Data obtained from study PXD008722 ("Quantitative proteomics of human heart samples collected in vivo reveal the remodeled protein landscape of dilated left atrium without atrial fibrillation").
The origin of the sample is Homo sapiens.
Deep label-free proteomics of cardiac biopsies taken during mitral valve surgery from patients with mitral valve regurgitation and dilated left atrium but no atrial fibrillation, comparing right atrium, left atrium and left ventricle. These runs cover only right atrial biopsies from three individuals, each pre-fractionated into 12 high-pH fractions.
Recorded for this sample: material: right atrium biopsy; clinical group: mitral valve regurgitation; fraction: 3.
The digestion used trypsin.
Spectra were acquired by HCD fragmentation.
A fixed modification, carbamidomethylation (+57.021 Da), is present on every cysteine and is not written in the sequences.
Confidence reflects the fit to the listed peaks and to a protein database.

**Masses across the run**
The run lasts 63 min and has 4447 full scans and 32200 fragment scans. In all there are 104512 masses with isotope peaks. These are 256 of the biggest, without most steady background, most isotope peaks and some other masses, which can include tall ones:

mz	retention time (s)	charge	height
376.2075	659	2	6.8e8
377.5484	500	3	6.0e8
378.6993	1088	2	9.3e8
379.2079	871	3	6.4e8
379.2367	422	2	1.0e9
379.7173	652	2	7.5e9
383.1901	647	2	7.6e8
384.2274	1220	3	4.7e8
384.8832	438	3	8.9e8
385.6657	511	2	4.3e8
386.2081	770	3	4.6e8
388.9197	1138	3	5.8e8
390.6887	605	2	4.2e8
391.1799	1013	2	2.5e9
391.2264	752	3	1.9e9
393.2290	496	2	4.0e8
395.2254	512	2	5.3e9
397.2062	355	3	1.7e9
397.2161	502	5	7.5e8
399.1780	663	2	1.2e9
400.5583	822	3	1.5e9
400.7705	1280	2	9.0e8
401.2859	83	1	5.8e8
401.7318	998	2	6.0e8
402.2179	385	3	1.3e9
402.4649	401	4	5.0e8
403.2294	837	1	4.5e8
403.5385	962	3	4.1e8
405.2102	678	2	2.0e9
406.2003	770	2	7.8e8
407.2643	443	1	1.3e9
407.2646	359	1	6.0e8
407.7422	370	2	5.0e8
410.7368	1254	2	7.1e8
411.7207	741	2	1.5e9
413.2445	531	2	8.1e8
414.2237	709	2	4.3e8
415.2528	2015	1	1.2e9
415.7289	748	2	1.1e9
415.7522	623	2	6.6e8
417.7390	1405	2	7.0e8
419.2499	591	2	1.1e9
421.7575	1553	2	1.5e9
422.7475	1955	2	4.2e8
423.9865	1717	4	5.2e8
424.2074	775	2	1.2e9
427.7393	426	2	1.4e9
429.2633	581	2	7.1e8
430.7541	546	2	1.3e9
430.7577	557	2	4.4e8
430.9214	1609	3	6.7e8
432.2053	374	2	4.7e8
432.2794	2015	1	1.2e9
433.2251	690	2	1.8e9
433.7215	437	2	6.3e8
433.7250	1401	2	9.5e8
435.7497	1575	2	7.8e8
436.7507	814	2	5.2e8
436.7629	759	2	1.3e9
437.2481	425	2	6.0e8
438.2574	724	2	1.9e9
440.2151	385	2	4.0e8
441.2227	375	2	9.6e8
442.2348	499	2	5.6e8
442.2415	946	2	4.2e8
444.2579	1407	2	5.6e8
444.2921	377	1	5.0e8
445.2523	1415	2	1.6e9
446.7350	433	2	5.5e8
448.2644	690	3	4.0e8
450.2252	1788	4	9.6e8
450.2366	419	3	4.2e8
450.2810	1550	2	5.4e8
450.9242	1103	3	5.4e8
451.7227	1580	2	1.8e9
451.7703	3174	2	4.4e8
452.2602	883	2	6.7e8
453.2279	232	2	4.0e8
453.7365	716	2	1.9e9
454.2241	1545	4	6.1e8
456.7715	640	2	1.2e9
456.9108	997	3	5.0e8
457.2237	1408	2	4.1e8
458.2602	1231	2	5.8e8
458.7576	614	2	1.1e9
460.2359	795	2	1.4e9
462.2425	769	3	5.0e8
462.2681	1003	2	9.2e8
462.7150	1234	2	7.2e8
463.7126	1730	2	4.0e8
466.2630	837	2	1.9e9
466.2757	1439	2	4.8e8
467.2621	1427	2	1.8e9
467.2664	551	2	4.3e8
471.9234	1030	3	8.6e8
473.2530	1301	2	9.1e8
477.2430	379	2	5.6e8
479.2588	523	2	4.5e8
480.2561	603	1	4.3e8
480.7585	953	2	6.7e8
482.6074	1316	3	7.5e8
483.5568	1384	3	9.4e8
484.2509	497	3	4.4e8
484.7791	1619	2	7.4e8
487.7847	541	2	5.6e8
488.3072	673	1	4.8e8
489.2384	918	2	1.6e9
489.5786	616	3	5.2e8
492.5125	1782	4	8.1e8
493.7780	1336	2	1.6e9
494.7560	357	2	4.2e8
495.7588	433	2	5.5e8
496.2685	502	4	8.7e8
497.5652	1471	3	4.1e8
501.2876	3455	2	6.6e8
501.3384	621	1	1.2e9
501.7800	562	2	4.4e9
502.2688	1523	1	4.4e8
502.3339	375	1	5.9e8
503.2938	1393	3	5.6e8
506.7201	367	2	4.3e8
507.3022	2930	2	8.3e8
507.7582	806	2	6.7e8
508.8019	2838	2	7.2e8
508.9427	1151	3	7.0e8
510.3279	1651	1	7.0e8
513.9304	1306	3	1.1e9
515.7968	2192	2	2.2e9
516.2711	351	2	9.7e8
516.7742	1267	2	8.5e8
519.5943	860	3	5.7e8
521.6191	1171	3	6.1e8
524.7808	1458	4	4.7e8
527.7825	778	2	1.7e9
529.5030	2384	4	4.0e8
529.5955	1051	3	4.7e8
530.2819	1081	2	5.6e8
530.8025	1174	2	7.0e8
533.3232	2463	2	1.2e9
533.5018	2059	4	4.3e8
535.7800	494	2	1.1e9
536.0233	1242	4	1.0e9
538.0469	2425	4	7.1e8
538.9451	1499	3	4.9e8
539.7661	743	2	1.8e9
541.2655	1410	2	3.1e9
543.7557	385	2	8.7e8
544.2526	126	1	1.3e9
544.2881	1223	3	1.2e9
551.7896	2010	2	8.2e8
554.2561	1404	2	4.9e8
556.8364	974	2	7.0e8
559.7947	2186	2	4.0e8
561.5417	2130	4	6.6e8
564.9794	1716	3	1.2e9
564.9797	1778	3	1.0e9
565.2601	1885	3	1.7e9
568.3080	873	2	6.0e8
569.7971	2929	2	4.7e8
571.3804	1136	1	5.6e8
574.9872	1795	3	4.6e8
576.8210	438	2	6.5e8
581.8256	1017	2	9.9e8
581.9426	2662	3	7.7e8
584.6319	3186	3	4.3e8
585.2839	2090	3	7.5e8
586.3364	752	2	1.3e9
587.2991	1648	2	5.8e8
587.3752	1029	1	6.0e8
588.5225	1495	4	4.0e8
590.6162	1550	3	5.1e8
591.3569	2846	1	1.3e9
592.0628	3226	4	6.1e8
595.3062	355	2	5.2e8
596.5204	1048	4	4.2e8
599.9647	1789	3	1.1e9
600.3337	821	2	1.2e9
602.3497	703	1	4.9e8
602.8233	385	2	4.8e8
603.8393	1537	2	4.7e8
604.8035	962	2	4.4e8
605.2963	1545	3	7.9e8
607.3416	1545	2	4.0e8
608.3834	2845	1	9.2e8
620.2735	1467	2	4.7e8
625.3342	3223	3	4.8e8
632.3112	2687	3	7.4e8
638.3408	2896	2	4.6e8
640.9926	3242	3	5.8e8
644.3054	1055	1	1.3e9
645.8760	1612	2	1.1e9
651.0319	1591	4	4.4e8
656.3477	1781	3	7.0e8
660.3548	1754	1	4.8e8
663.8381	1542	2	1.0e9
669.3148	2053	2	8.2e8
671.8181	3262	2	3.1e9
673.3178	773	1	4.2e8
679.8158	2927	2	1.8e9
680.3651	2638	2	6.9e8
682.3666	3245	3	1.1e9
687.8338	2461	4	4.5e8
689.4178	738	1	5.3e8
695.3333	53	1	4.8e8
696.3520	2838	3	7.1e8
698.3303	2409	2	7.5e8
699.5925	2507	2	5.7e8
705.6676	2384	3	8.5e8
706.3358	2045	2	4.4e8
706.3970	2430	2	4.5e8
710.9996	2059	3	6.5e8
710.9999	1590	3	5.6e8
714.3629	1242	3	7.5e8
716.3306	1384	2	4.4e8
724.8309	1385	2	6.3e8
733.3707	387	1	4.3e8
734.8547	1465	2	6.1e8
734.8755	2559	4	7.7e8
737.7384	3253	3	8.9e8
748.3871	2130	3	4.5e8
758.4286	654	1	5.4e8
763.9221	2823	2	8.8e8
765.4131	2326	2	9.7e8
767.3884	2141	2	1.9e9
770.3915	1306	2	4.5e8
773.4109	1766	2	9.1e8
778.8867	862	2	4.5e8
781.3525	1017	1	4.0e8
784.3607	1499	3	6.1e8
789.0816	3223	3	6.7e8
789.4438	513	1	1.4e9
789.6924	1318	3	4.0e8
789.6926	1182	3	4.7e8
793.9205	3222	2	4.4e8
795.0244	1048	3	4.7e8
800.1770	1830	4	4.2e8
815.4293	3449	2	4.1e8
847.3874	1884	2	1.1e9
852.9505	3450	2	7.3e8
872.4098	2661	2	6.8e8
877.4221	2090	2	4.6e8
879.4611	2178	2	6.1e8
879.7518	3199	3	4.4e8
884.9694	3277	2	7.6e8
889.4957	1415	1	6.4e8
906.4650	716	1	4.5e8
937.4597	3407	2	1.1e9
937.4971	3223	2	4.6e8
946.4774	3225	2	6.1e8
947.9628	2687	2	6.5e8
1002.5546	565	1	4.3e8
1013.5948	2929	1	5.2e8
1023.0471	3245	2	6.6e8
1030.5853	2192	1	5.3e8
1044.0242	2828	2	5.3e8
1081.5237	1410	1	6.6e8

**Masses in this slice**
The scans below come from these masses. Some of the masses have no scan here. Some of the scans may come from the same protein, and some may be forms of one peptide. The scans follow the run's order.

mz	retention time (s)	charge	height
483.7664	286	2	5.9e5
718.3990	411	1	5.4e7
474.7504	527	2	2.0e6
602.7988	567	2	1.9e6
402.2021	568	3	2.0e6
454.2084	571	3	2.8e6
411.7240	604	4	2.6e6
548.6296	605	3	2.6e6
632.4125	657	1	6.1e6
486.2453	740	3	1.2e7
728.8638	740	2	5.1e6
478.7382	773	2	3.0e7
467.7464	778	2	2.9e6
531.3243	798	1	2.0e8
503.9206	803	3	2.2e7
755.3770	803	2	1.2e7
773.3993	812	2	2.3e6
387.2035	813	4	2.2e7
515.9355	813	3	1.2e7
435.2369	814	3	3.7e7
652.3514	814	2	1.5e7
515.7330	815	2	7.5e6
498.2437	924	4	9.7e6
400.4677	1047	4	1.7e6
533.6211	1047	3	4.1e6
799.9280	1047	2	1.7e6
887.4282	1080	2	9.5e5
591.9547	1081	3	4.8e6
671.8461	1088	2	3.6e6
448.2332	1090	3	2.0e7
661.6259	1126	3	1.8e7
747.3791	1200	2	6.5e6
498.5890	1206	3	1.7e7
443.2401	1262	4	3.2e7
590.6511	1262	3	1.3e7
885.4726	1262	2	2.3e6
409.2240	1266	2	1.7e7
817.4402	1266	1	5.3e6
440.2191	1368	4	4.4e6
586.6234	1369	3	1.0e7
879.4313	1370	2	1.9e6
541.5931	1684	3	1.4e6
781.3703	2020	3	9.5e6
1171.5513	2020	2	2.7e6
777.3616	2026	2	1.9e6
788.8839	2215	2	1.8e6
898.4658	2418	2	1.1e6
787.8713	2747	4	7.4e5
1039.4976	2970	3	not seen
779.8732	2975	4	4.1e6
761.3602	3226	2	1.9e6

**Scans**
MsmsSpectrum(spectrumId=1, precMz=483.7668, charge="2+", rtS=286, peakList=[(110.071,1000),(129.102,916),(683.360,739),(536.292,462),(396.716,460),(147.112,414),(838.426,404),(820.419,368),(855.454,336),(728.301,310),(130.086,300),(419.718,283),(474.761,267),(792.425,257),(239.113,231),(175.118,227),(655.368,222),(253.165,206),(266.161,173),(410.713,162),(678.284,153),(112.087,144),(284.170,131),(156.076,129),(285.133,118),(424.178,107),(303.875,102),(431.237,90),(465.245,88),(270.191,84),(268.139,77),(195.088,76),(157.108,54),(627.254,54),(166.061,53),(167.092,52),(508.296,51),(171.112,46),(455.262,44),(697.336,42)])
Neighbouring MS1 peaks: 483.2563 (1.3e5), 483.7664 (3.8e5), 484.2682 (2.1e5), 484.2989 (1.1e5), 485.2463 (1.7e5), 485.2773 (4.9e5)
Shortlist:
- LRHEFHK, secure
Annotated peaks: 110.071 H immonium, 112.087 R-NH3 immonium, 129.102 y1-H2O, 130.086 y1-NH3, 147.112 y1, 253.165 b2-NH3, 266.161 y2-H2O, 270.191 b2, 284.170 y2, 285.133 int FH, 410.713 b6++, 431.237 y3, 474.761 p-H2O++, 508.296 a4, 536.292 b4, 655.368 a5, 683.360 b5, 697.336 y5, 792.425 a6, 820.419 b6

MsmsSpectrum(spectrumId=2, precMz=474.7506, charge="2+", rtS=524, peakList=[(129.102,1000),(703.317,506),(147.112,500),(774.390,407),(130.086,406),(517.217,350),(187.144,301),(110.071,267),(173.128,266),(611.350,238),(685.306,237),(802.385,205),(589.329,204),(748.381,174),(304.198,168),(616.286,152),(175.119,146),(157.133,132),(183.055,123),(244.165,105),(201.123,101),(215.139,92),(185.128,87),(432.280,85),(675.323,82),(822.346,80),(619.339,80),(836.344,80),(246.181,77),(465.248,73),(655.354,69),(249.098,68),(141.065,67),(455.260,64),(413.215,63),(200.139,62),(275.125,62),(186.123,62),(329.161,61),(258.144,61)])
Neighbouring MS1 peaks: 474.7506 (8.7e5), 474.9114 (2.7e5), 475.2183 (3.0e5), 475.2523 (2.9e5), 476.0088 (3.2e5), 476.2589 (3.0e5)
Shortlist:
- MRNDVSVK, secure
Annotated peaks: 129.102 y1-H2O, 130.086 y1-NH3, 147.112 y1, 246.181 y2, 432.280 y4, 517.217 b4, 616.286 b5, 675.323 a6, 685.306 b6-H2O, 703.317 b6, 774.390 a7, 802.385 b7

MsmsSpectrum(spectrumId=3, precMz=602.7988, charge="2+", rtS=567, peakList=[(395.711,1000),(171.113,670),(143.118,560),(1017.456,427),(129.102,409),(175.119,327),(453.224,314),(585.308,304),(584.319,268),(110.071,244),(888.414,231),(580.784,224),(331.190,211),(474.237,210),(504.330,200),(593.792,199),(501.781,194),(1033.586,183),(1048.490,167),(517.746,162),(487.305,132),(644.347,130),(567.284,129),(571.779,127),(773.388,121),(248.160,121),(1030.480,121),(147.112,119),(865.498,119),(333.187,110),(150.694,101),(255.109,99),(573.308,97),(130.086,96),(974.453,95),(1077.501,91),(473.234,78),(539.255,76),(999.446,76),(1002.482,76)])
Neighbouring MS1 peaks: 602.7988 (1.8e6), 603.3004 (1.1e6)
Shortlist:
- AVEDEATRGTR, secure
Annotated peaks: 143.118 a2, 171.113 b2, 175.119 y1, 331.190 y6++, 333.187 y3, 395.711 y7++, 453.224 y8++, 517.746 y9++, 567.284 y10++, 573.308 y5-NH3, 593.792 p-H2O++, 644.347 y6-NH3, 773.388 y7-NH3, 888.414 y8-NH3, 1002.482 a10, 1017.456 y9-NH3, 1030.480 b10

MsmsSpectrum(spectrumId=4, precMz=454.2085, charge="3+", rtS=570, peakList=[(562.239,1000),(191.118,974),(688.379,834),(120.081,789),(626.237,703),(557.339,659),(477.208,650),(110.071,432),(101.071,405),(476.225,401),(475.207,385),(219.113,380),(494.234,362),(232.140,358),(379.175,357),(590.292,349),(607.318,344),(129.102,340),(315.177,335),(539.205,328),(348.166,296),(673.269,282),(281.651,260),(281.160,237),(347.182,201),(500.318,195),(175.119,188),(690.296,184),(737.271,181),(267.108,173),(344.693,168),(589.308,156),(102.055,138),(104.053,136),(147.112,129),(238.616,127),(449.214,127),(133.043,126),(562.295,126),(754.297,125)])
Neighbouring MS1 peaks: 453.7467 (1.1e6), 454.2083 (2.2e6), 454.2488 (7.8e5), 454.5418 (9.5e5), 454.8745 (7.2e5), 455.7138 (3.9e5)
Shortlist:
- QVHEIQSCM[Oxidation]GR, secure
Annotated peaks: 101.071 a1, 102.055 E immonium, 104.053 M immonium, 110.071 H immonium, 133.043 C(cam) immonium, 175.119 y1, 232.140 y2, 238.616 b4-H2O++, 267.108 int HE, 315.177 y3-CH4SO, 347.182 b3-H2O, 348.166 b3-NH3, 379.175 y3, 475.207 y4-CH4SO, 476.225 b4-H2O, 477.208 b4-NH3, 494.234 b4, 539.205 y4, 562.239 y5-CH4SO, 589.308 b5-H2O, 590.292 b5-NH3, 607.318 b5, 626.237 y5, 690.296 y6-CH4SO, 737.271 y6-NH3, 754.297 y6

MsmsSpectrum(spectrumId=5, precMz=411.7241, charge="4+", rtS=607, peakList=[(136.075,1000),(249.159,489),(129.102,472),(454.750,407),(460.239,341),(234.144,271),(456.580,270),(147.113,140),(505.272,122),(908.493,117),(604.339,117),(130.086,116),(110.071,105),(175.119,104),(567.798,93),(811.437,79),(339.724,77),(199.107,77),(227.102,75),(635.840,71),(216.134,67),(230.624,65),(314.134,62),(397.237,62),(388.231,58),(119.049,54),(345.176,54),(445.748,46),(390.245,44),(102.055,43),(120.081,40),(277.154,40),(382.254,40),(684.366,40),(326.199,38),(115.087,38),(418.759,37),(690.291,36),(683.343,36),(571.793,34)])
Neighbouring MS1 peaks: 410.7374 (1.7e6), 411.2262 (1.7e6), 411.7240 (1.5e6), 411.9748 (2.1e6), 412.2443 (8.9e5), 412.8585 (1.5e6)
Shortlist:
- YLPKRPAKDDPESK, secure
Annotated peaks: 102.055 E immonium, 129.102 y1-H2O, 130.086 y1-NH3, 136.075 Y immonium, 147.113 y1, 199.107 int PE-CO, 216.134 y2-H2O, 227.102 int PE, 230.624 y4++, 234.144 y2, 249.159 a2, 277.154 b2, 314.134 int PES, 345.176 y3-H2O, 382.254 int PKR, 456.580 y12+++, 460.239 y4, 571.793 y10++, 635.840 y11++, 684.366 y12++, 690.291 y6

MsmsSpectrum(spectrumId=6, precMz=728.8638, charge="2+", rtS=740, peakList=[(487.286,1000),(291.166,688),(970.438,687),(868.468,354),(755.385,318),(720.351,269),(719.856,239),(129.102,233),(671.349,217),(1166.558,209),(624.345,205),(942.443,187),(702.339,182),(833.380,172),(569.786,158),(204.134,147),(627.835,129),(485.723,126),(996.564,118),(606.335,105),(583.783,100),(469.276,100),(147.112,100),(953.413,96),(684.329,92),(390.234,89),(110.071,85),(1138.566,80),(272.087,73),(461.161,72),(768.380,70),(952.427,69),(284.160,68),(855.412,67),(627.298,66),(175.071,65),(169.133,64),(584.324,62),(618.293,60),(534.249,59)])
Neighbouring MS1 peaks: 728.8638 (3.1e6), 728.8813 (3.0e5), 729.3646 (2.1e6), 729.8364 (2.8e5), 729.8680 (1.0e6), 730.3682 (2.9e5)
Shortlist:
- DSSGNKIMHPVSGK, secure
Annotated peaks: 110.071 H immonium, 129.102 y1-H2O, 147.112 y1, 175.071 a2, 204.134 y2, 272.087 b3-H2O, 284.160 int PVS, 291.166 y3, 390.234 y4, 461.161 b5, 469.276 y5-H2O, 485.723 b9++, 487.286 y5, 534.249 b10++, 583.783 b11++, 606.335 y6-H2O, 618.293 b12-H2O++, 624.345 y6, 627.298 b12++, 627.835 y12++, 671.349 y13++, 684.329 b7-H2O, 702.339 b7, 719.856 p-H2O++, 720.351 p-NH3++, 755.385 y7, 833.380 b8, 868.468 y8, 942.443 a9, 952.427 b9-H2O, 953.413 b9-NH3, 970.438 b9, 996.564 y9, 1138.566 a11, 1166.558 b11

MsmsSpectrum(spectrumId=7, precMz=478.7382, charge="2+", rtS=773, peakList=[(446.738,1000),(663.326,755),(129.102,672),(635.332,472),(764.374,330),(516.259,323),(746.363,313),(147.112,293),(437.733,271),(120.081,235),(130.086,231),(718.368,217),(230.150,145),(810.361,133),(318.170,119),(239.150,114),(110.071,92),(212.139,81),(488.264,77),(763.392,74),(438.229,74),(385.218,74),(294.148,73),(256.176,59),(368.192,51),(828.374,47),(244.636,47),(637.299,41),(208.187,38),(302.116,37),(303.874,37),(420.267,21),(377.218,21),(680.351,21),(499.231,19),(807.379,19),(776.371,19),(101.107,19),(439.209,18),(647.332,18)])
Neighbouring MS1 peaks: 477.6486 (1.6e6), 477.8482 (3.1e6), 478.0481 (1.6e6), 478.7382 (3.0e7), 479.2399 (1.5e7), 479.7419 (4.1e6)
Shortlist:
- VREMFM[Oxidation]K, secure
Annotated peaks: 101.107 K immonium, 120.081 F immonium, 129.102 y1-H2O, 130.086 y1-NH3, 147.112 y1, 230.150 y2-CH4SO, 239.150 b2-NH3, 256.176 b2, 294.148 y2, 368.192 b3-NH3, 377.218 y3-CH4SO, 385.218 b3, 446.738 p-CH4SO++, 488.264 a4, 499.231 b4-NH3, 516.259 b4, 635.332 a5, 637.299 y5-CH4SO, 663.326 b5, 746.363 b6-CH4SO, 810.361 b6

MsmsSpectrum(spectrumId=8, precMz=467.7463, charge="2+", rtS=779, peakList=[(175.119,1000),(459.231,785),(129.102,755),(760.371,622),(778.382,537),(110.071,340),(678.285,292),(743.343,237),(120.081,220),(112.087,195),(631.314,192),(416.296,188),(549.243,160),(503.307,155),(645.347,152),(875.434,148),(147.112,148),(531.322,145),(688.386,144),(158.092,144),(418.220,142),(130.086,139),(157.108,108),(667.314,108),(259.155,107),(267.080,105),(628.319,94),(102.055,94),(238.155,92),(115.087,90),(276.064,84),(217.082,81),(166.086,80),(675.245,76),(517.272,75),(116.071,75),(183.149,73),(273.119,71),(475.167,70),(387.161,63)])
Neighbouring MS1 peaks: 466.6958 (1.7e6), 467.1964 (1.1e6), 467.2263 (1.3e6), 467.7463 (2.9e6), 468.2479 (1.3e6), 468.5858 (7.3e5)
Shortlist:
- RFNINDR, secure
Annotated peaks: 112.087 R-NH3 immonium, 120.081 F immonium, 157.108 y1-H2O, 158.092 y1-NH3, 175.119 y1, 273.119 y2-NH3, 387.161 y3-NH3, 418.220 b3, 459.231 p-NH3++, 517.272 y4, 628.319 b5-NH3, 631.314 y5, 645.347 b5, 743.343 b6-NH3, 760.371 b6, 778.382 y6

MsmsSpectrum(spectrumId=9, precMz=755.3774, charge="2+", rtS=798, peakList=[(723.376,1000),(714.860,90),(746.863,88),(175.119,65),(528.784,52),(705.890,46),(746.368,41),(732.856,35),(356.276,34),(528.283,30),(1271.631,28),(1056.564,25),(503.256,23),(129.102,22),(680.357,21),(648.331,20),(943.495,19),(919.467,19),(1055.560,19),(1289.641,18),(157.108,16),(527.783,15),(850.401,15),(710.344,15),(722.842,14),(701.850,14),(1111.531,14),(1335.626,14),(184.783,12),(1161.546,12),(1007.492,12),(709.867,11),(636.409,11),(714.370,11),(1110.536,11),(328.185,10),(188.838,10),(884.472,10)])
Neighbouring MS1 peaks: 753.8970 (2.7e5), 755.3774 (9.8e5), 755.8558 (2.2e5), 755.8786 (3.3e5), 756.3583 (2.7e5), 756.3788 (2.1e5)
Shortlist:
- RKVM[Oxidation]EAFEQAER, probable
Annotated peaks: 157.108 y1-H2O, 175.119 y1, 356.276 a3, 503.256 y4, 723.376 p-CH4SO++, 746.368 p-H2O++, 746.863 p-NH3++, 850.401 y7, 943.495 b8-CH4SO, 1007.492 b8, 1161.546 y10-CH4SO, 1271.631 b11-CH4SO, 1289.641 y11-CH4SO, 1335.626 b11

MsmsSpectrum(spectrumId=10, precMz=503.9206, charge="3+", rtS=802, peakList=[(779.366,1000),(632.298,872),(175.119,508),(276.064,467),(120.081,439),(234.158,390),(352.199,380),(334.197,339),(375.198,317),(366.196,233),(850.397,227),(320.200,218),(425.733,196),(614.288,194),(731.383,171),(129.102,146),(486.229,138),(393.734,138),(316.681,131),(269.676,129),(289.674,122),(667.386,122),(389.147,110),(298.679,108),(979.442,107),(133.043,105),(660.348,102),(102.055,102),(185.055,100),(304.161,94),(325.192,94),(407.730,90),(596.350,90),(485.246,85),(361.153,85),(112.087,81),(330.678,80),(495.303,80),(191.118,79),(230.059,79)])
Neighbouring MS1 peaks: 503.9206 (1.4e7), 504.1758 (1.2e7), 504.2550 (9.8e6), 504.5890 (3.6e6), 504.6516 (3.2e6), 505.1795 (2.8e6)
Shortlist:
- RKVM[Oxidation]EAFEQAER, secure
Annotated peaks: 102.055 E immonium, 112.087 R-NH3 immonium, 120.081 F immonium, 175.119 y1, 304.161 y2, 330.678 b5++, 366.196 b6++, 375.198 y3, 485.246 y4-H2O, 486.229 y4-NH3, 596.350 b5-CH4SO, 614.288 y5-H2O, 632.298 y5, 660.348 b5, 667.386 b6-CH4SO, 731.383 b6, 779.366 y6, 850.397 y7, 979.442 y8

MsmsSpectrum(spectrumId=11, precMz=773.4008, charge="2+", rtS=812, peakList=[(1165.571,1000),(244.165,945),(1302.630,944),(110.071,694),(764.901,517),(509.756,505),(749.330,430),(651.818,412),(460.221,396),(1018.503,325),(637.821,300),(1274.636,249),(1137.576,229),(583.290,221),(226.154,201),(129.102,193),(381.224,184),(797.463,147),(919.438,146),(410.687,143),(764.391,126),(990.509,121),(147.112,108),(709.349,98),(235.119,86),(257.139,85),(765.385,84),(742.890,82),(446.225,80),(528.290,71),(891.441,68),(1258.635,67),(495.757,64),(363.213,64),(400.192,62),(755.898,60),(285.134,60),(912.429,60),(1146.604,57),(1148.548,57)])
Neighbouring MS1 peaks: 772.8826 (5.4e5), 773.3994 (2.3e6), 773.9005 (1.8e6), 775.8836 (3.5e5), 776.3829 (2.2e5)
Shortlist:
- RENPHDAVVFHPK, secure
Annotated peaks: 110.071 H immonium, 129.102 y1-H2O, 147.112 y1, 226.154 y2-H2O, 235.119 int PH, 244.165 y2, 257.139 int FH-CO, 285.134 int FH, 363.213 y3-H2O, 381.224 y3, 400.192 b3, 410.687 b7++, 460.221 b8++, 509.756 b9++, 528.290 y4, 583.290 b10++, 651.818 b11++, 749.330 b6, 764.391 p-H2O++, 797.463 y7, 891.441 a8, 919.438 b8, 990.509 a9, 1018.503 b9, 1137.576 a10, 1146.604 y10, 1148.548 b10-NH3, 1165.571 b10, 1274.636 a11, 1302.630 b11

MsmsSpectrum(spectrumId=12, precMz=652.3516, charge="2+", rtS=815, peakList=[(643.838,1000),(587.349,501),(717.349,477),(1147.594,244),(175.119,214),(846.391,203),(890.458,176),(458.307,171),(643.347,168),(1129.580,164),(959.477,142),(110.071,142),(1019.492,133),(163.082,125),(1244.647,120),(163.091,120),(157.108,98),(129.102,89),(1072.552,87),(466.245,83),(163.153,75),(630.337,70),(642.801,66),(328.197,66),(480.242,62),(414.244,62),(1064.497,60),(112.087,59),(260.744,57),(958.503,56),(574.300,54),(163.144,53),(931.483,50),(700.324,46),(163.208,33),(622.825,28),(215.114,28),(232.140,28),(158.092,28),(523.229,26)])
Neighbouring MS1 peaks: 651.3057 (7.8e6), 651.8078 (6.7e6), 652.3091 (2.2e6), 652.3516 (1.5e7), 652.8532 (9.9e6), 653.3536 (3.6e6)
Shortlist:
- RKESTDEILGR, secure
Annotated peaks: 112.087 R-NH3 immonium, 157.108 y1-H2O, 158.092 y1-NH3, 175.119 y1, 215.114 y2-NH3, 232.140 y2, 328.197 y3-NH3, 414.244 b3, 458.307 y4, 480.242 b8++, 574.300 y10++, 587.349 y5, 643.347 p-H2O++, 643.838 p-NH3++, 700.324 b6-NH3, 717.349 b6, 846.391 b7, 890.458 y8, 931.483 a8, 959.477 b8, 1019.492 y9, 1072.552 b9, 1129.580 b10, 1147.594 y10

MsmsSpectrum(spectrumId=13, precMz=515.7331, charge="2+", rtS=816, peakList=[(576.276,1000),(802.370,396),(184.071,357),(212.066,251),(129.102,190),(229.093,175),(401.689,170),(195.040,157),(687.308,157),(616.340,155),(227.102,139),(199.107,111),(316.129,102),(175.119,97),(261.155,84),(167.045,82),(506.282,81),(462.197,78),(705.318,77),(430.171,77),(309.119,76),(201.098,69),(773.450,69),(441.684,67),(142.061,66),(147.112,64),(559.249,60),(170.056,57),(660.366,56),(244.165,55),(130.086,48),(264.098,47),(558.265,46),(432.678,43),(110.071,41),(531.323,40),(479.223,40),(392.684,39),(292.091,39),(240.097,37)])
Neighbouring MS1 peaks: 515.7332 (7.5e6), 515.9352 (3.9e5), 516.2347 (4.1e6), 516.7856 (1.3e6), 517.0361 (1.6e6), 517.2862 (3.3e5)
Shortlist:
- NNPEPW[Dioxidation]NK, probable
Annotated peaks: 129.102 y1-H2O, 130.086 y1-NH3, 147.112 y1, 199.107 int PE-CO, 201.098 a2, 212.066 b2-NH3, 227.102 int PE, 229.093 b2, 261.155 y2, 309.119 b3-NH3, 316.129 int PW[Dioxidation], 392.684 y6-H2O++, 401.689 y6++, 430.171 int PW[Dioxidation]N, 462.197 y3-NH3, 479.223 y3, 558.265 y4-H2O, 559.249 y4-NH3, 576.276 y4, 687.308 y5-H2O, 705.318 y5, 802.370 y6

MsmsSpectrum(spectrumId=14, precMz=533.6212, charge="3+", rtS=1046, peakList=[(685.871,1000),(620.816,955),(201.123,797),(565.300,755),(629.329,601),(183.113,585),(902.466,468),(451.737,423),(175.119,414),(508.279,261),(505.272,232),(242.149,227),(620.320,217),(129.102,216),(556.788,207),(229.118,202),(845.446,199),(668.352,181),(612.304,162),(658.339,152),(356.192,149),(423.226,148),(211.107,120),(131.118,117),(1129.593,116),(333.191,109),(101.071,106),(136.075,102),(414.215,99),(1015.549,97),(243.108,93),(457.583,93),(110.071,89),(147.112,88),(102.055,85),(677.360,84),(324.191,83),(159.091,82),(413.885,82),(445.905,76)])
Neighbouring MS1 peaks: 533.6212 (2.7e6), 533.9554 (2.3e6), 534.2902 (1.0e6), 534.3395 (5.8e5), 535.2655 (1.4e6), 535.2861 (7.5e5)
Shortlist:
- EVLQNLGPKDKSDR, secure
Annotated peaks: 101.071 Q immonium, 102.055 a1, 175.119 y1, 201.123 a2, 211.107 b2-H2O, 229.118 b2, 242.149 int LQ, 243.108 int QN, 324.191 b3-H2O, 356.192 int LQN, 423.226 y7++, 451.737 y8++, 457.583 y12+++, 505.272 y4, 508.279 y9++, 556.788 y10-NH3++, 565.300 y10++, 620.320 y11-H2O++, 620.816 y11-NH3++, 629.329 y11++, 677.360 y12-NH3++, 685.871 y12++, 845.446 y7, 902.466 y8, 1015.549 y9, 1129.593 y10

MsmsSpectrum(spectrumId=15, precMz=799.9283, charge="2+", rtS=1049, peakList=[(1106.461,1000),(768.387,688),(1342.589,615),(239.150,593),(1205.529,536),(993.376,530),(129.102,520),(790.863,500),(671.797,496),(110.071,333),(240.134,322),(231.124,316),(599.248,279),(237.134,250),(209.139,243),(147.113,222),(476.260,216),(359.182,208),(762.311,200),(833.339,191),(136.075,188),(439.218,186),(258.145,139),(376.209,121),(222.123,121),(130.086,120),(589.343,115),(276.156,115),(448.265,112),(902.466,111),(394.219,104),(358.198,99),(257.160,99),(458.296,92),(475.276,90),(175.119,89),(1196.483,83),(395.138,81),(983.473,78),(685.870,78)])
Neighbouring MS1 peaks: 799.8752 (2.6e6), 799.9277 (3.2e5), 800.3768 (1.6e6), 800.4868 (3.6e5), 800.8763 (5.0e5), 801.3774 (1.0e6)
Same neutral mass as scan 14, in a different charge state and at about the same time. The peaks in common include that scan's y1, y8 and y12++.
Shortlist:
- EVLQNLGPKDKSDR, uncertain
Annotated peaks: 175.119 y1, 685.870 y12++, 902.466 y8

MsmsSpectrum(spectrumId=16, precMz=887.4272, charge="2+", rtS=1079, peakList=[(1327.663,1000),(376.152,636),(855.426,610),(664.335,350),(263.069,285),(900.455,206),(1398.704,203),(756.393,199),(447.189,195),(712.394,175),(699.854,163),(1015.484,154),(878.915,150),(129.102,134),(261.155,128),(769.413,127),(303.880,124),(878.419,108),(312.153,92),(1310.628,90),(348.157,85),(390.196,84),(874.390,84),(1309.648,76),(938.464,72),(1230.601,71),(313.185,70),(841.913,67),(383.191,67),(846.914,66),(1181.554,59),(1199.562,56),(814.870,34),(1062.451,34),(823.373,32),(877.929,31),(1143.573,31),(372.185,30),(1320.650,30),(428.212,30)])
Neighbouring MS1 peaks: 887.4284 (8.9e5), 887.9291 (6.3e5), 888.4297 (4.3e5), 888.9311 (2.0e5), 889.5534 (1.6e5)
Shortlist:
- M[Oxidation]DLAPSKDMGPPKENK, secure
Annotated peaks: 129.102 y1-H2O, 261.155 y2, 263.069 b2, 312.153 b3-CH4SO, 313.185 int PSK, 348.157 a3, 372.185 y3-H2O, 376.152 b3, 383.191 b4-CH4SO, 390.196 y3, 428.212 int PSKD, 447.189 b4, 664.335 y12++, 699.854 y13++, 712.394 y6, 756.393 y14++, 769.413 y7, 855.426 p-CH4SO++, 874.390 b8, 878.419 p-H2O++, 878.915 p-NH3++, 900.455 y8, 1015.484 y9, 1062.451 b10, 1143.573 y10, 1230.601 y11, 1309.648 y12-H2O, 1310.628 y12-NH3, 1320.650 b13-CH4SO, 1327.663 y12, 1398.704 y13

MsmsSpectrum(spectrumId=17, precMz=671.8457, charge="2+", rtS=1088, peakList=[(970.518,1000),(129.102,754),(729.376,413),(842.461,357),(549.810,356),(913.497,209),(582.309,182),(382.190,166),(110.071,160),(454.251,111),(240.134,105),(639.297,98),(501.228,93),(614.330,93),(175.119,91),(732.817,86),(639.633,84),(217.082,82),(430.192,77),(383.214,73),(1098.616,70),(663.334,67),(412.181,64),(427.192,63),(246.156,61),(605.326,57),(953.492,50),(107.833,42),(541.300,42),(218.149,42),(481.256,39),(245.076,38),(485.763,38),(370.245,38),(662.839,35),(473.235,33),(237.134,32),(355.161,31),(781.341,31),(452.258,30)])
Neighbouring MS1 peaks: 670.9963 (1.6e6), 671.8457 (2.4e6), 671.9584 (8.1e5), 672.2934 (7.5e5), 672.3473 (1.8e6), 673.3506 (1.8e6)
Shortlist:
- DEKGALFQAHAR, secure
Annotated peaks: 110.071 H immonium, 175.119 y1, 217.082 a2, 245.076 b2, 246.156 y2, 355.161 b3-H2O, 370.245 int KGAL, 383.214 y3, 412.181 b4-H2O, 430.192 b4, 454.251 y4, 473.235 a5, 485.763 y9++, 501.228 b5, 541.300 y10-NH3++, 549.810 y10++, 582.309 y5, 605.326 y11-H2O++, 614.330 y11++, 662.839 p-H2O++, 663.334 p-NH3++, 729.376 y6, 842.461 y7, 913.497 y8, 953.492 y9-NH3, 970.518 y9, 1098.616 y10

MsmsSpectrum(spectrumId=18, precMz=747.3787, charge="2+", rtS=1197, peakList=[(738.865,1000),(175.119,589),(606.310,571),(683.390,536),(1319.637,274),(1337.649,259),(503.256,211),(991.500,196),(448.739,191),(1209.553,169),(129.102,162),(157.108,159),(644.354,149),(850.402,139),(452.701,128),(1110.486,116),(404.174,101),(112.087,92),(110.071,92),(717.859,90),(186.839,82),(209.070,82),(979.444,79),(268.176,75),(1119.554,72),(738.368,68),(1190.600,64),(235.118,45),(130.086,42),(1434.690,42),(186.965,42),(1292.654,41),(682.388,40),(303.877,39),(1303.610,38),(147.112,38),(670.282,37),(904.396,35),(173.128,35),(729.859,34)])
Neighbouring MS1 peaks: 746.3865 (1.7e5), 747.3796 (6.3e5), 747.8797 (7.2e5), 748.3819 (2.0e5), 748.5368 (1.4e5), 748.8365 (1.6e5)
Relative to scan 10, this peptide measures about 16.00 Da lighter. Shared peaks include that scan's y1, y7 and y8. Moved by the same mass: that scan's b5 to 644.354.
Shortlist:
- RKVMEAFEQAER, secure
Annotated peaks: 112.087 R-NH3 immonium, 157.108 y1-H2O, 175.119 y1, 268.176 b2-NH3, 503.256 y4, 644.354 b5, 738.368 p-H2O++, 738.865 p-NH3++, 850.402 y7, 979.444 y8, 991.500 b8, 1110.486 y9, 1119.554 b9, 1190.600 b10, 1209.553 y10, 1319.637 b11, 1337.649 y11

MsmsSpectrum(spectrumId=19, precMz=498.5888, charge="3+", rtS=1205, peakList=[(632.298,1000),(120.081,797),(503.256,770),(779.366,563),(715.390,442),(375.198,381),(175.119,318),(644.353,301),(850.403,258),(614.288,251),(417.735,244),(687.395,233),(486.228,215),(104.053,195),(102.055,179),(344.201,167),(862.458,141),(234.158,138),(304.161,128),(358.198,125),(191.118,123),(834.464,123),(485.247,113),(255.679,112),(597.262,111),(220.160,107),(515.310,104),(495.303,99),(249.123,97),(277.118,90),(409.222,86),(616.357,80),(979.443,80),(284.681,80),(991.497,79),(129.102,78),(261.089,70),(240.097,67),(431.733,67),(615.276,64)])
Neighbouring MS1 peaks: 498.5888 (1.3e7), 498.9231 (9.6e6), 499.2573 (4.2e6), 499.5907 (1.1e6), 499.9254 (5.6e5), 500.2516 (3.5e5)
The same neutral mass as scan 18, at another charge and at about the same time. Shared peaks include that scan's b5, b8, y1, y4, y7 and y8.
Shortlist:
- RKVMEAFEQAER, secure
Annotated peaks: 102.055 E immonium, 104.053 M immonium, 120.081 F immonium, 175.119 y1, 249.123 int FE-CO, 261.089 int ME, 277.118 int FE, 304.161 y2, 358.198 b6++, 375.198 y3, 431.733 b7++, 485.247 y4-H2O, 486.228 y4-NH3, 503.256 y4, 515.310 b4, 614.288 y5-H2O, 615.276 y5-NH3, 616.357 a5, 632.298 y5, 644.353 b5, 687.395 a6, 715.390 b6, 779.366 y6, 834.464 a7, 850.403 y7, 862.458 b7, 979.443 y8, 991.497 b8

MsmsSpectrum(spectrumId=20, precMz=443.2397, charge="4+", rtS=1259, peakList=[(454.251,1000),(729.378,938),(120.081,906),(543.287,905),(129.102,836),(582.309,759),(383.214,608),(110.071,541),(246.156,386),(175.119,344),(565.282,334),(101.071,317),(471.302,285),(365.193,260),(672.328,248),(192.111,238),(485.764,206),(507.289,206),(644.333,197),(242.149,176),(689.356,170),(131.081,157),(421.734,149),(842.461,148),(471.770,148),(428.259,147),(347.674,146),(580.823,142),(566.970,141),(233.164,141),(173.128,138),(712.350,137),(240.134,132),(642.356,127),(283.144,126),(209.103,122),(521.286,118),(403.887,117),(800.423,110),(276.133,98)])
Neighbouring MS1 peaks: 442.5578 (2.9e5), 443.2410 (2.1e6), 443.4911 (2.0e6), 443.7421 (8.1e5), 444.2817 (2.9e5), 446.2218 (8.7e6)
Compared with scan 17, the neutral mass is about 427.25 Da heavier. The peaks in common include that scan's y1, y2, y3, y4, y5, y6, y7 and y9++. Shifted by that mass: scan 17's b2 to 672.328 (b6 here).
Shortlist:
- ASLRDEKGALFQAHAR, secure
Annotated peaks: 101.071 Q immonium, 110.071 H immonium, 120.081 F immonium, 131.081 a2, 175.119 y1, 192.111 y3++, 209.103 int AH, 242.149 int GAL, 246.156 y2, 276.133 int FQ, 283.144 y5-NH3++, 365.193 y6++, 383.214 y3, 421.734 y7++, 428.259 b4, 454.251 y4, 485.764 y9++, 521.286 b10++, 543.287 b5, 565.282 y5-NH3, 566.970 y15+++, 582.309 y5, 644.333 a6, 672.328 b6, 712.350 y6-NH3, 729.378 y6, 800.423 b7, 842.461 y7

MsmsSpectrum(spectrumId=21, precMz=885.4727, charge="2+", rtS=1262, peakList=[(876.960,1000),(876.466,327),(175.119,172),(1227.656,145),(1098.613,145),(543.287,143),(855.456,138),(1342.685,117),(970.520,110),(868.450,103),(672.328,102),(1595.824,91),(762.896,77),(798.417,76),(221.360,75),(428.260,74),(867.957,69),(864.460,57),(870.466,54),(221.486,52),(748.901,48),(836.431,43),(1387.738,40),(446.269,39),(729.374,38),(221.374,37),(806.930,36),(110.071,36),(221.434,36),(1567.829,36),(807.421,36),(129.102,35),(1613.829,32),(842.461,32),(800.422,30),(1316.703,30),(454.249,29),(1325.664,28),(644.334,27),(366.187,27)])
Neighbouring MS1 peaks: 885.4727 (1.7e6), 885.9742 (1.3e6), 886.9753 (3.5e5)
Same neutral mass as scan 20, in a different charge state and at about the same time. Recurring here: that scan's b4, b5, b6, b7, y1, y4, y6 and y7.
Shortlist:
- ASLRDEKGALFQAHAR, secure
Annotated peaks: 110.071 H immonium, 175.119 y1, 366.187 y3-NH3, 428.260 b4, 454.249 y4, 543.287 b5, 644.334 a6, 672.328 b6, 729.374 y6, 762.896 b14++, 798.417 b15++, 800.422 b7, 842.461 y7, 876.466 p-H2O++, 876.960 p-NH3++, 970.520 y9, 1098.613 y10, 1227.656 y11, 1316.703 b12, 1325.664 y12-NH3, 1342.685 y12, 1387.738 b13, 1567.829 a15, 1595.824 b15

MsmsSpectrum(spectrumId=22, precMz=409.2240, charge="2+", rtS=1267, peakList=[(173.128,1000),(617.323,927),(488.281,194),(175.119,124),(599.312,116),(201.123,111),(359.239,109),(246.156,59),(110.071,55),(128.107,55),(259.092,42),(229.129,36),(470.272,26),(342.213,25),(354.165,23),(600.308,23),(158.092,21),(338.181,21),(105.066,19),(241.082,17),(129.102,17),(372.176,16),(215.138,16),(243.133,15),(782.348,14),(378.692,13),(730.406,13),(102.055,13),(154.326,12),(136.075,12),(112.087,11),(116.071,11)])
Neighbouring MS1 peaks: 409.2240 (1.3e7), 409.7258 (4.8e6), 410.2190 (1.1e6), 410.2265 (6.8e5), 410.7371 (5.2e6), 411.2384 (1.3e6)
Shortlist:
- SIEELAR, secure
Annotated peaks: 102.055 E immonium, 112.087 R-NH3 immonium, 158.092 y1-NH3, 173.128 a2, 175.119 y1, 201.123 b2, 215.138 int IE-CO, 229.129 y2-NH3, 241.082 int EE-H2O, 243.133 int IE, 246.156 y2, 259.092 int EE, 342.213 y3-NH3, 354.165 int IEE-H2O, 359.239 y3, 372.176 int IEE, 470.272 y4-H2O, 488.281 y4, 599.312 y5-H2O, 617.323 y5, 730.406 y6

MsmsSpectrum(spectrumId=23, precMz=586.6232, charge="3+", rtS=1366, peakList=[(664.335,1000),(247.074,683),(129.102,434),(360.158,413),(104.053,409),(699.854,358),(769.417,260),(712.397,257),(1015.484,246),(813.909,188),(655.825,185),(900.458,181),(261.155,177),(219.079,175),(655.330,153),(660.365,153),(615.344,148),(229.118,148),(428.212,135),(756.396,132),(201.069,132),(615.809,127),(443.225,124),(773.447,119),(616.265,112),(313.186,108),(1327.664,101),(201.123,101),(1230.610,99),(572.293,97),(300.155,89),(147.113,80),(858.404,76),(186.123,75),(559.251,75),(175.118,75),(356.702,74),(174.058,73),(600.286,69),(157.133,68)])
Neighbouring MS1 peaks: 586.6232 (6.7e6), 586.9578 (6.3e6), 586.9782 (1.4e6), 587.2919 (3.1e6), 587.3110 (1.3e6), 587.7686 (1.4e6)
Compared with scan 16, this peptide measures about 15.99 Da lighter. Shared peaks include scan 16's y7, y8, y9, y11, y12, y12++, y13++ and y14++. Shifted by that mass: that scan's b2 to 247.074, b3 to 360.158, b8 to 858.404.
Shortlist:
- MDLAPSKDMGPPKENK, secure
Annotated peaks: 104.053 M immonium, 129.102 y1-H2O, 147.113 y1, 201.123 int DL-CO, 219.079 a2, 229.118 int DL, 247.074 b2, 261.155 y2, 300.155 int DLA, 313.186 int PSK, 356.702 y6++, 360.158 b3, 428.212 int PSKD, 559.251 int PSKDM, 572.293 y10++, 615.344 y5, 615.809 y11++, 655.330 y12-H2O++, 655.825 y12-NH3++, 664.335 y12++, 699.854 y13++, 712.397 y6, 756.396 y14++, 769.417 y7, 813.909 y15++, 858.404 b8, 900.458 y8, 1015.484 y9, 1230.610 y11, 1327.664 y12

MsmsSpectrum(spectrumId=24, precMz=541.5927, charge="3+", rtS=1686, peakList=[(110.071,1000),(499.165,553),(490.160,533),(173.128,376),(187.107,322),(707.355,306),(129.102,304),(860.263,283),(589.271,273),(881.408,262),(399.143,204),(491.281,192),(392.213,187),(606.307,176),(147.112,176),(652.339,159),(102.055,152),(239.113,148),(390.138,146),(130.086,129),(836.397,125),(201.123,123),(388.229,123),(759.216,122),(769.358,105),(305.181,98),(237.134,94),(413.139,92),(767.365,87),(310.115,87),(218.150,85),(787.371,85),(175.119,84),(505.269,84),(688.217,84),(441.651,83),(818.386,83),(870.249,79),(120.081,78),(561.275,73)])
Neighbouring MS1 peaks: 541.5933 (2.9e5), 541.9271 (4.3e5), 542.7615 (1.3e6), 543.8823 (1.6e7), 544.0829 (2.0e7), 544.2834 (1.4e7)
Shortlist:
- DVRW[Dioxidation]PTETDVSSAK, probable
Annotated peaks: 102.055 E immonium, 129.102 y1-H2O, 130.086 y1-NH3, 147.112 y1, 187.107 a2, 201.123 y2-NH3, 218.150 y2, 305.181 y3, 392.213 y4, 491.281 y5, 561.275 a4, 589.271 b4, 606.307 y6, 707.355 y7, 769.358 b6-H2O, 787.371 b6, 818.386 y8-H2O, 836.397 y8

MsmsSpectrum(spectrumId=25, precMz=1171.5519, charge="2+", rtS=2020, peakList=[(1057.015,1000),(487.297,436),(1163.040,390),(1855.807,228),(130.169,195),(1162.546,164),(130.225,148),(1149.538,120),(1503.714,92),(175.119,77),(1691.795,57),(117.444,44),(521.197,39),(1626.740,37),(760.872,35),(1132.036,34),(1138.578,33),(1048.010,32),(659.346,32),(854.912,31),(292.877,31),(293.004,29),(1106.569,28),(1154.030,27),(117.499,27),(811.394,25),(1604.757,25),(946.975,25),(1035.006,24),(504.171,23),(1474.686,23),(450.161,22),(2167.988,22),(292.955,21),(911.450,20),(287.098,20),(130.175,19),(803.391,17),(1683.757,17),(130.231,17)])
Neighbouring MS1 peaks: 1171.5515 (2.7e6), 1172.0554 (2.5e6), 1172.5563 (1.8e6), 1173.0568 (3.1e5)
Shortlist:
- NN[Deamidated]GYAISTPTSEQYRGDGIAAR, secure
Annotated peaks: 175.119 y1, 287.098 b3, 450.161 b4, 487.297 y5, 504.171 b5-NH3, 521.197 b5, 659.346 y7, 760.872 y14++, 811.394 y15++, 854.912 y16++, 911.450 y17++, 946.975 y18++, 1048.010 y20-H2O++, 1057.015 y20++, 1106.569 y10, 1162.546 p-H2O++, 1163.040 p-NH3++, 1503.714 y14-NH3, 1604.757 y15-NH3, 1683.757 b15, 1691.795 y16-NH3, 1855.807 b17, 2167.988 b21

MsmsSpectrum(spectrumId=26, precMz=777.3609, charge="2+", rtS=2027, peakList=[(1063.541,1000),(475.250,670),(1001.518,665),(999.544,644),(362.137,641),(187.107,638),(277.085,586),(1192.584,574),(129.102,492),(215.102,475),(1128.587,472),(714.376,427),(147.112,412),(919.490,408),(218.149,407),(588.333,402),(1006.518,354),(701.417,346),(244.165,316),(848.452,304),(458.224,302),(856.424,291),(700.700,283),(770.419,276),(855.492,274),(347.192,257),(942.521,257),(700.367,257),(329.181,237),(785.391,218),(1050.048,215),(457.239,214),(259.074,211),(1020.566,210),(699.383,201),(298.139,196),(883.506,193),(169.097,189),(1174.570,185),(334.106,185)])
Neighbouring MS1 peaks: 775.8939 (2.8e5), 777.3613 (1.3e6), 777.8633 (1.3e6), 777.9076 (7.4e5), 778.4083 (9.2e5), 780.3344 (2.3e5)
Shortlist:
- DVM[Oxidation]EGSAM[Oxidation]LIQEAK, secure
Annotated peaks: 129.102 y1-H2O, 147.112 y1, 187.107 a2, 215.102 b2, 218.149 y2, 259.074 int M[Oxidation]E-H2O, 277.085 int M[Oxidation]E, 298.139 b3-CH4SO, 329.181 y3-H2O, 334.106 int M[Oxidation]EG, 347.192 y3, 362.137 b3, 457.239 y4-H2O, 458.224 y4-NH3, 475.250 y4, 588.333 y5, 701.417 y6, 848.452 y7, 855.492 y8-CH4SO, 919.490 y8, 942.521 y9-CH4SO, 999.544 y10-CH4SO, 1006.518 y9, 1063.541 y10, 1128.587 y11-CH4SO, 1174.570 y11-H2O, 1192.584 y11
Probably co-isolated: STFQAHLAPVVCPK [z=2] - 244.165 y2, 699.383 y6, 770.419 y7, 785.391 b7, 856.424 b8, 883.506 y8, 1020.566 y9

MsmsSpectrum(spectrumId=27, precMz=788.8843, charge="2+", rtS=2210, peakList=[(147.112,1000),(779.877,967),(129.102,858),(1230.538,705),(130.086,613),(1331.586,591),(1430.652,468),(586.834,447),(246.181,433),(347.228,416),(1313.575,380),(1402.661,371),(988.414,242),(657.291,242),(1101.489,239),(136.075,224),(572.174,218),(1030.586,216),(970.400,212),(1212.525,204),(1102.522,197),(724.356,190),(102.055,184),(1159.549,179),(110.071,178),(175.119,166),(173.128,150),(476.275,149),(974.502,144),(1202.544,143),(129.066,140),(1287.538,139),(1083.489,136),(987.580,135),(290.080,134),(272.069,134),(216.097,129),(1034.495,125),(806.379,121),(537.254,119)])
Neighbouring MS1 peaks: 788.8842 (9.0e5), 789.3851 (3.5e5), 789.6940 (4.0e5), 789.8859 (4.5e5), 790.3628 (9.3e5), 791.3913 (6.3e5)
Shortlist:
- ECDNALRELETVK, secure
Annotated peaks: 102.055 a1, 129.102 y1-H2O, 130.086 y1-NH3, 147.112 y1, 246.181 y2, 272.069 b2-H2O, 290.080 b2, 347.228 y3, 476.275 y4, 572.174 b5-H2O, 586.834 y10++, 657.291 b11-H2O++, 724.356 y12++, 779.877 p-H2O++, 970.400 b8-H2O, 987.580 y8, 988.414 b8, 1083.489 b9-H2O, 1101.489 b9, 1202.544 a10, 1212.525 b10-H2O, 1230.538 b10, 1313.575 b11-H2O, 1331.586 b11, 1402.661 a12, 1430.652 b12

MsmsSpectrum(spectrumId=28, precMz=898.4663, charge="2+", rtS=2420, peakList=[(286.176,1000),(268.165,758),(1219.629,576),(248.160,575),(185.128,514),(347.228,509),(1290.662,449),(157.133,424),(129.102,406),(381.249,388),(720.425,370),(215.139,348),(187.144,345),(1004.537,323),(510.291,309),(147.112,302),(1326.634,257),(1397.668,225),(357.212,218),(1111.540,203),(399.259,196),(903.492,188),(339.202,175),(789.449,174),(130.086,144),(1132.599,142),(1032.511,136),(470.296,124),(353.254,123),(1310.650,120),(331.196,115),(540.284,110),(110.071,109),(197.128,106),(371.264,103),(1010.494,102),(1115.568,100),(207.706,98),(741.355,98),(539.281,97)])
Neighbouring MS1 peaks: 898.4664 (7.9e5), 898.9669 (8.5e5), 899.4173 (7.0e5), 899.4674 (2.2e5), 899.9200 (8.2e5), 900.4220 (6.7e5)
Shortlist: no peptide assigned

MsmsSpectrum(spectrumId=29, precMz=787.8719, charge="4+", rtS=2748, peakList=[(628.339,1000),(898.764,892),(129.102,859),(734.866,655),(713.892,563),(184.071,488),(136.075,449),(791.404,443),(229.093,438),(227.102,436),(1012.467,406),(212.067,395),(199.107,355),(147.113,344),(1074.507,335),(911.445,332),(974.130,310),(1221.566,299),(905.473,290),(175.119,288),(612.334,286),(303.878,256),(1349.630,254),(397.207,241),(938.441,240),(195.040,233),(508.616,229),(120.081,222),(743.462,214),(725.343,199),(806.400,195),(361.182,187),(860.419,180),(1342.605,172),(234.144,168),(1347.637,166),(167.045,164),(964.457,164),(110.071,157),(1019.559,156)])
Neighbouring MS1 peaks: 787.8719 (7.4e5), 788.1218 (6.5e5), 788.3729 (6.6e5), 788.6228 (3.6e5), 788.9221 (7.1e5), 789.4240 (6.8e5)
Shortlist:
- NNPEPW[Dioxidation]NKLGPNDQYKFYSVNVDYSK, outside chance
Annotated peaks: 120.081 F immonium, 129.102 y1-H2O, 136.075 Y immonium, 147.113 y1, 199.107 y3++, 212.067 b2-NH3, 227.102 int PE, 229.093 b2, 234.144 y2, 397.207 y3, 725.343 y6, 806.400 y7-H2O, 898.764 y22+++, 911.445 y8, 964.457 b16++, 974.130 y24+++, 1074.507 y9, 1221.566 y10, 1347.637 y22++

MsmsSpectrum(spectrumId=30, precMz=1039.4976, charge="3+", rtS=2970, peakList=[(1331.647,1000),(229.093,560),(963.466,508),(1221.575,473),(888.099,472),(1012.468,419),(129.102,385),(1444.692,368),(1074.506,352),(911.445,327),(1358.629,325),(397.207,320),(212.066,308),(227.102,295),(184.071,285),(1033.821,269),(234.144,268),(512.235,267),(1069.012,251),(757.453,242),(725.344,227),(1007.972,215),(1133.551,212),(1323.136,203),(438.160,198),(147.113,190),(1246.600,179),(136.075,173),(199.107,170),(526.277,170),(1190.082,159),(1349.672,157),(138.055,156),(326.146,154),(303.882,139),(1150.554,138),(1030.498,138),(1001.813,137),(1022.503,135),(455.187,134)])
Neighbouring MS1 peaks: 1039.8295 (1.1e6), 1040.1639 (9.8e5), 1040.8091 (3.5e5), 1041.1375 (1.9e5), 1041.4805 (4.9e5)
Against scan 13, the neutral mass is about 2086.02 Da heavier. Shared peaks include that scan's b2 and y1. Moved by the same mass, divided by the ion's charge: that scan's y6++ to 1444.692 (y24++ here).
Shortlist:
- NNPEPWNKLGPNDQYKFYSVNVDYSK, secure
Annotated peaks: 129.102 y1-H2O, 136.075 Y immonium, 147.113 y1, 199.107 y3++, 212.066 b2-NH3, 227.102 int PE, 229.093 b2, 234.144 y2, 326.146 b3, 397.207 y3, 438.160 b4-NH3, 455.187 b4, 512.235 y4, 526.277 int PWNK, 725.344 y6, 911.445 y8, 963.466 y24+++, 1012.468 y17++, 1033.821 p-NH3+++, 1069.012 y18++, 1074.506 y9, 1150.554 b10, 1190.082 y20++, 1221.575 y10, 1323.136 y22-NH3++, 1331.647 y22++, 1349.672 y11, 1444.692 y24++

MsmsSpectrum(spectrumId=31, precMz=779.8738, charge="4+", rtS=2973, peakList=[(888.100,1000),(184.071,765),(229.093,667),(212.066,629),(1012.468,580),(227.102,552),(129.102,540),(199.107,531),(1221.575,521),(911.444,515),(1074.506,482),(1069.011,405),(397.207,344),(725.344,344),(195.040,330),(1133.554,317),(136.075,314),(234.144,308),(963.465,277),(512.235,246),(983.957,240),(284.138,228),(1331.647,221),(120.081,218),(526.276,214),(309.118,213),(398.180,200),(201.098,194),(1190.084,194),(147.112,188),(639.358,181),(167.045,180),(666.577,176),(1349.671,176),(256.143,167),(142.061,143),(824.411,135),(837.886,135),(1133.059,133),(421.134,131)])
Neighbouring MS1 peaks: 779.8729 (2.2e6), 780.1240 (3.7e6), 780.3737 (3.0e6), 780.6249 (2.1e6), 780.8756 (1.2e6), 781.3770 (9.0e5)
Same neutral mass as scan 30, in a different charge state and at about the same time. Shared peaks include scan 30's y9, y10, y11, y17++, y18++, y20++, y22++ and y24+++.
Shortlist:
- NNPEPWNKLGPNDQYKFYSVNVDYSK, secure
Annotated peaks: 120.081 F immonium, 129.102 y1-H2O, 136.075 Y immonium, 147.112 y1, 199.107 y3++, 201.098 a2, 212.066 b2-NH3, 227.102 int PE, 229.093 b2, 234.144 y2, 256.143 int PW-CO, 284.138 int PW, 309.118 b3-NH3, 397.207 y3, 398.180 int PWN, 512.235 y4, 526.276 int PWNK, 639.358 int PWNKL, 725.344 y6, 824.411 y7, 888.100 y22+++, 911.444 y8, 963.465 y24+++, 983.957 y16++, 1012.468 y17++, 1069.011 y18++, 1074.506 y9, 1133.059 y19++, 1133.554 y19++ 13C, 1190.084 y20++, 1221.575 y10, 1331.647 y22++, 1349.671 y11

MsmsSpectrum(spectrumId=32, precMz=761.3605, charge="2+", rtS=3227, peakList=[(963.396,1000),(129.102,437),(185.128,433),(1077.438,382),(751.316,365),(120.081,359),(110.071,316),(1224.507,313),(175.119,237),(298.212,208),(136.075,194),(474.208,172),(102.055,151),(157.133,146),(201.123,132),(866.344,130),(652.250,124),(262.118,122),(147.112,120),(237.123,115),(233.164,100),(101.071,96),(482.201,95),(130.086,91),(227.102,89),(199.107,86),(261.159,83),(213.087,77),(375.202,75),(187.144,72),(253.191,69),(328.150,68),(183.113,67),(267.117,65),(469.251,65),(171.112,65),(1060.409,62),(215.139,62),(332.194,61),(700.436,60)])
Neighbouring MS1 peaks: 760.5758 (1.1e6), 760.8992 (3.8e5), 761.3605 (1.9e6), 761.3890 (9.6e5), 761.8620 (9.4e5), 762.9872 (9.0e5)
Shortlist:
- LALFNPDVCW[Oxidation]DR, favoured
Annotated peaks: 120.081 F immonium, 157.133 a2, 175.119 y1, 185.128 b2, 213.087 int PD, 233.164 int LF-CO, 261.159 int LF, 262.118 int FN, 298.212 b3, 332.194 int ALF, 375.202 int LFN, 474.208 y3-H2O, 482.201 y7++, 652.250 y4, 751.316 y5, 866.344 y6, 963.396 y7, 1060.409 y8-NH3, 1077.438 y8, 1224.507 y9

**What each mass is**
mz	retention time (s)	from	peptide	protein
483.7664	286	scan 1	LRHEFHK	MX1
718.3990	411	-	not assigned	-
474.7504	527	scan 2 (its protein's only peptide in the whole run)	MRNDVSVK	ARFIP1 (rests on one peptide)
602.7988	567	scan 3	AVEDEATRGTR	TLN2
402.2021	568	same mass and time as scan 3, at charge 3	AVEDEATRGTR	TLN2
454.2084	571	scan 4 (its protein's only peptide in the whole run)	QVHEIQSCM[Oxidation]GR	GOSR2 (rests on one peptide)
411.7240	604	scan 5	YLPKRPAKDDPESK	TRIP10
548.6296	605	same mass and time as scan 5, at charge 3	YLPKRPAKDDPESK	TRIP10
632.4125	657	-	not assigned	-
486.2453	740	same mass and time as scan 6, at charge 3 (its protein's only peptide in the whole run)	DSSGNKIMHPVSGK	NUDT9 (rests on one peptide)
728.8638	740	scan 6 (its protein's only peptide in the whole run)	DSSGNKIMHPVSGK	NUDT9 (rests on one peptide)
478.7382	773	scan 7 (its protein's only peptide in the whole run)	VREMFM[Oxidation]K	NDUFA6 (rests on one peptide)
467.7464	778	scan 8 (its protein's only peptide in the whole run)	RFNINDR	TFE3 (or a close relative) (rests on one peptide)
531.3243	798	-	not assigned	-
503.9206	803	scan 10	RKVM[Oxidation]EAFEQAER	BCKDHA
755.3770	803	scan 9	RKVM[Oxidation]EAFEQAER	BCKDHA
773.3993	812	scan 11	RENPHDAVVFHPK	HMBS
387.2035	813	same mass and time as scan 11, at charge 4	RENPHDAVVFHPK	HMBS
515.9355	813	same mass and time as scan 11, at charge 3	RENPHDAVVFHPK	HMBS
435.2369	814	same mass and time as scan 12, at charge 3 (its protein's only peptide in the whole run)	RKESTDEILGR	RAB3GAP1 (rests on one peptide)
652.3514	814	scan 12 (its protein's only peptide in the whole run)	RKESTDEILGR	RAB3GAP1 (rests on one peptide)
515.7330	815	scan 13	NNPEPW[Dioxidation]NK	NDUFA4
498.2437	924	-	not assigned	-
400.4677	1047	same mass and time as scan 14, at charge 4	EVLQNLGPKDKSDR	DPYSL3
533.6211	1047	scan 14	EVLQNLGPKDKSDR	DPYSL3
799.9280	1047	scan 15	EVLQNLGPKDKSDR (uncertain)	DPYSL3, if the peptide is right
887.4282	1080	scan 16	M[Oxidation]DLAPSKDMGPPKENK	MAP4
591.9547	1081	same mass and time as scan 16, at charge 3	M[Oxidation]DLAPSKDMGPPKENK	MAP4
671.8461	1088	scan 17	DEKGALFQAHAR	ACOT2 (or a close relative)
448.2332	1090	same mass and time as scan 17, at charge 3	DEKGALFQAHAR	ACOT2 (or a close relative)
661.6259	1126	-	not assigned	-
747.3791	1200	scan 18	RKVMEAFEQAER	BCKDHA
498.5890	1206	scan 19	RKVMEAFEQAER	BCKDHA
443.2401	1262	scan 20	ASLRDEKGALFQAHAR	ACOT2 (or a close relative)
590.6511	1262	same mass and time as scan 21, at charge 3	ASLRDEKGALFQAHAR	ACOT2 (or a close relative)
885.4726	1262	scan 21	ASLRDEKGALFQAHAR	ACOT2 (or a close relative)
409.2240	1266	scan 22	SIEELAR	VPS37A
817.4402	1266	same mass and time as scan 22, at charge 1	SIEELAR	VPS37A
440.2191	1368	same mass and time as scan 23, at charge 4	MDLAPSKDMGPPKENK	MAP4
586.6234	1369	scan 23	MDLAPSKDMGPPKENK	MAP4
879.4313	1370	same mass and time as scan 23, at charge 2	MDLAPSKDMGPPKENK	MAP4
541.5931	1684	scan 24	DVRW[Dioxidation]PTETDVSSAK	MAP4
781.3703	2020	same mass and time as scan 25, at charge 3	NN[Deamidated]GYAISTPTSEQYRGDGIAAR	BCKDHA
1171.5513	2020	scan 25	NN[Deamidated]GYAISTPTSEQYRGDGIAAR	BCKDHA
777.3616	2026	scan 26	DVM[Oxidation]EGSAM[Oxidation]LIQEAK	TLN2
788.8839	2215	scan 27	ECDNALRELETVK	TLN2
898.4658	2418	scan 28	not assigned	-
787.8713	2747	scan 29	NNPEPW[Dioxidation]NKLGPNDQYKFYSVNVDYSK (only a guess)	NDUFA4, if the peptide is right
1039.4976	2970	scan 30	NNPEPWNKLGPNDQYKFYSVNVDYSK	NDUFA4
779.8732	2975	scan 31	NNPEPWNKLGPNDQYKFYSVNVDYSK	NDUFA4
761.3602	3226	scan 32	LALFNPDVCW[Oxidation]DR (uncertain)	NDUFA4, if the peptide is right

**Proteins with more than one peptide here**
- Scans 3, 26 and 27: 3 peptides of Talin-2 (TLN2, Q9Y4G6). These scans cover residues 1159-1172, 1364-1376 and 2135-2145 of its 2542 residues.
- Scans 9, 10, 18, 19 and 25: 2 peptides of 2-oxoisovalerate dehydrogenase subunit alpha, mitochondrial (BCKDHA, P12694). These scans cover residues 266-287 and 388-399 of its 445 residues.
- Scans 13, 30 and 31: 2 peptides of Cytochrome c oxidase subunit NDUFA4 (NDUFA4, O00483). These scans cover residues 48-73 of its 81 residues. Scans 29 and 32 may belong here too.
- Scans 16, 23 and 24: 2 peptides of Microtubule-associated protein 4 (MAP4, P27816). These scans cover residues 319-332 and 362-377 of its 1152 residues.
- Scans 17, 20 and 21: 2 peptides of Acyl-coenzyme A thioesterase 2, mitochondrial (ACOT2, P49753). These scans cover residues 98-113 of its 483 residues. Each could also come from a close relative.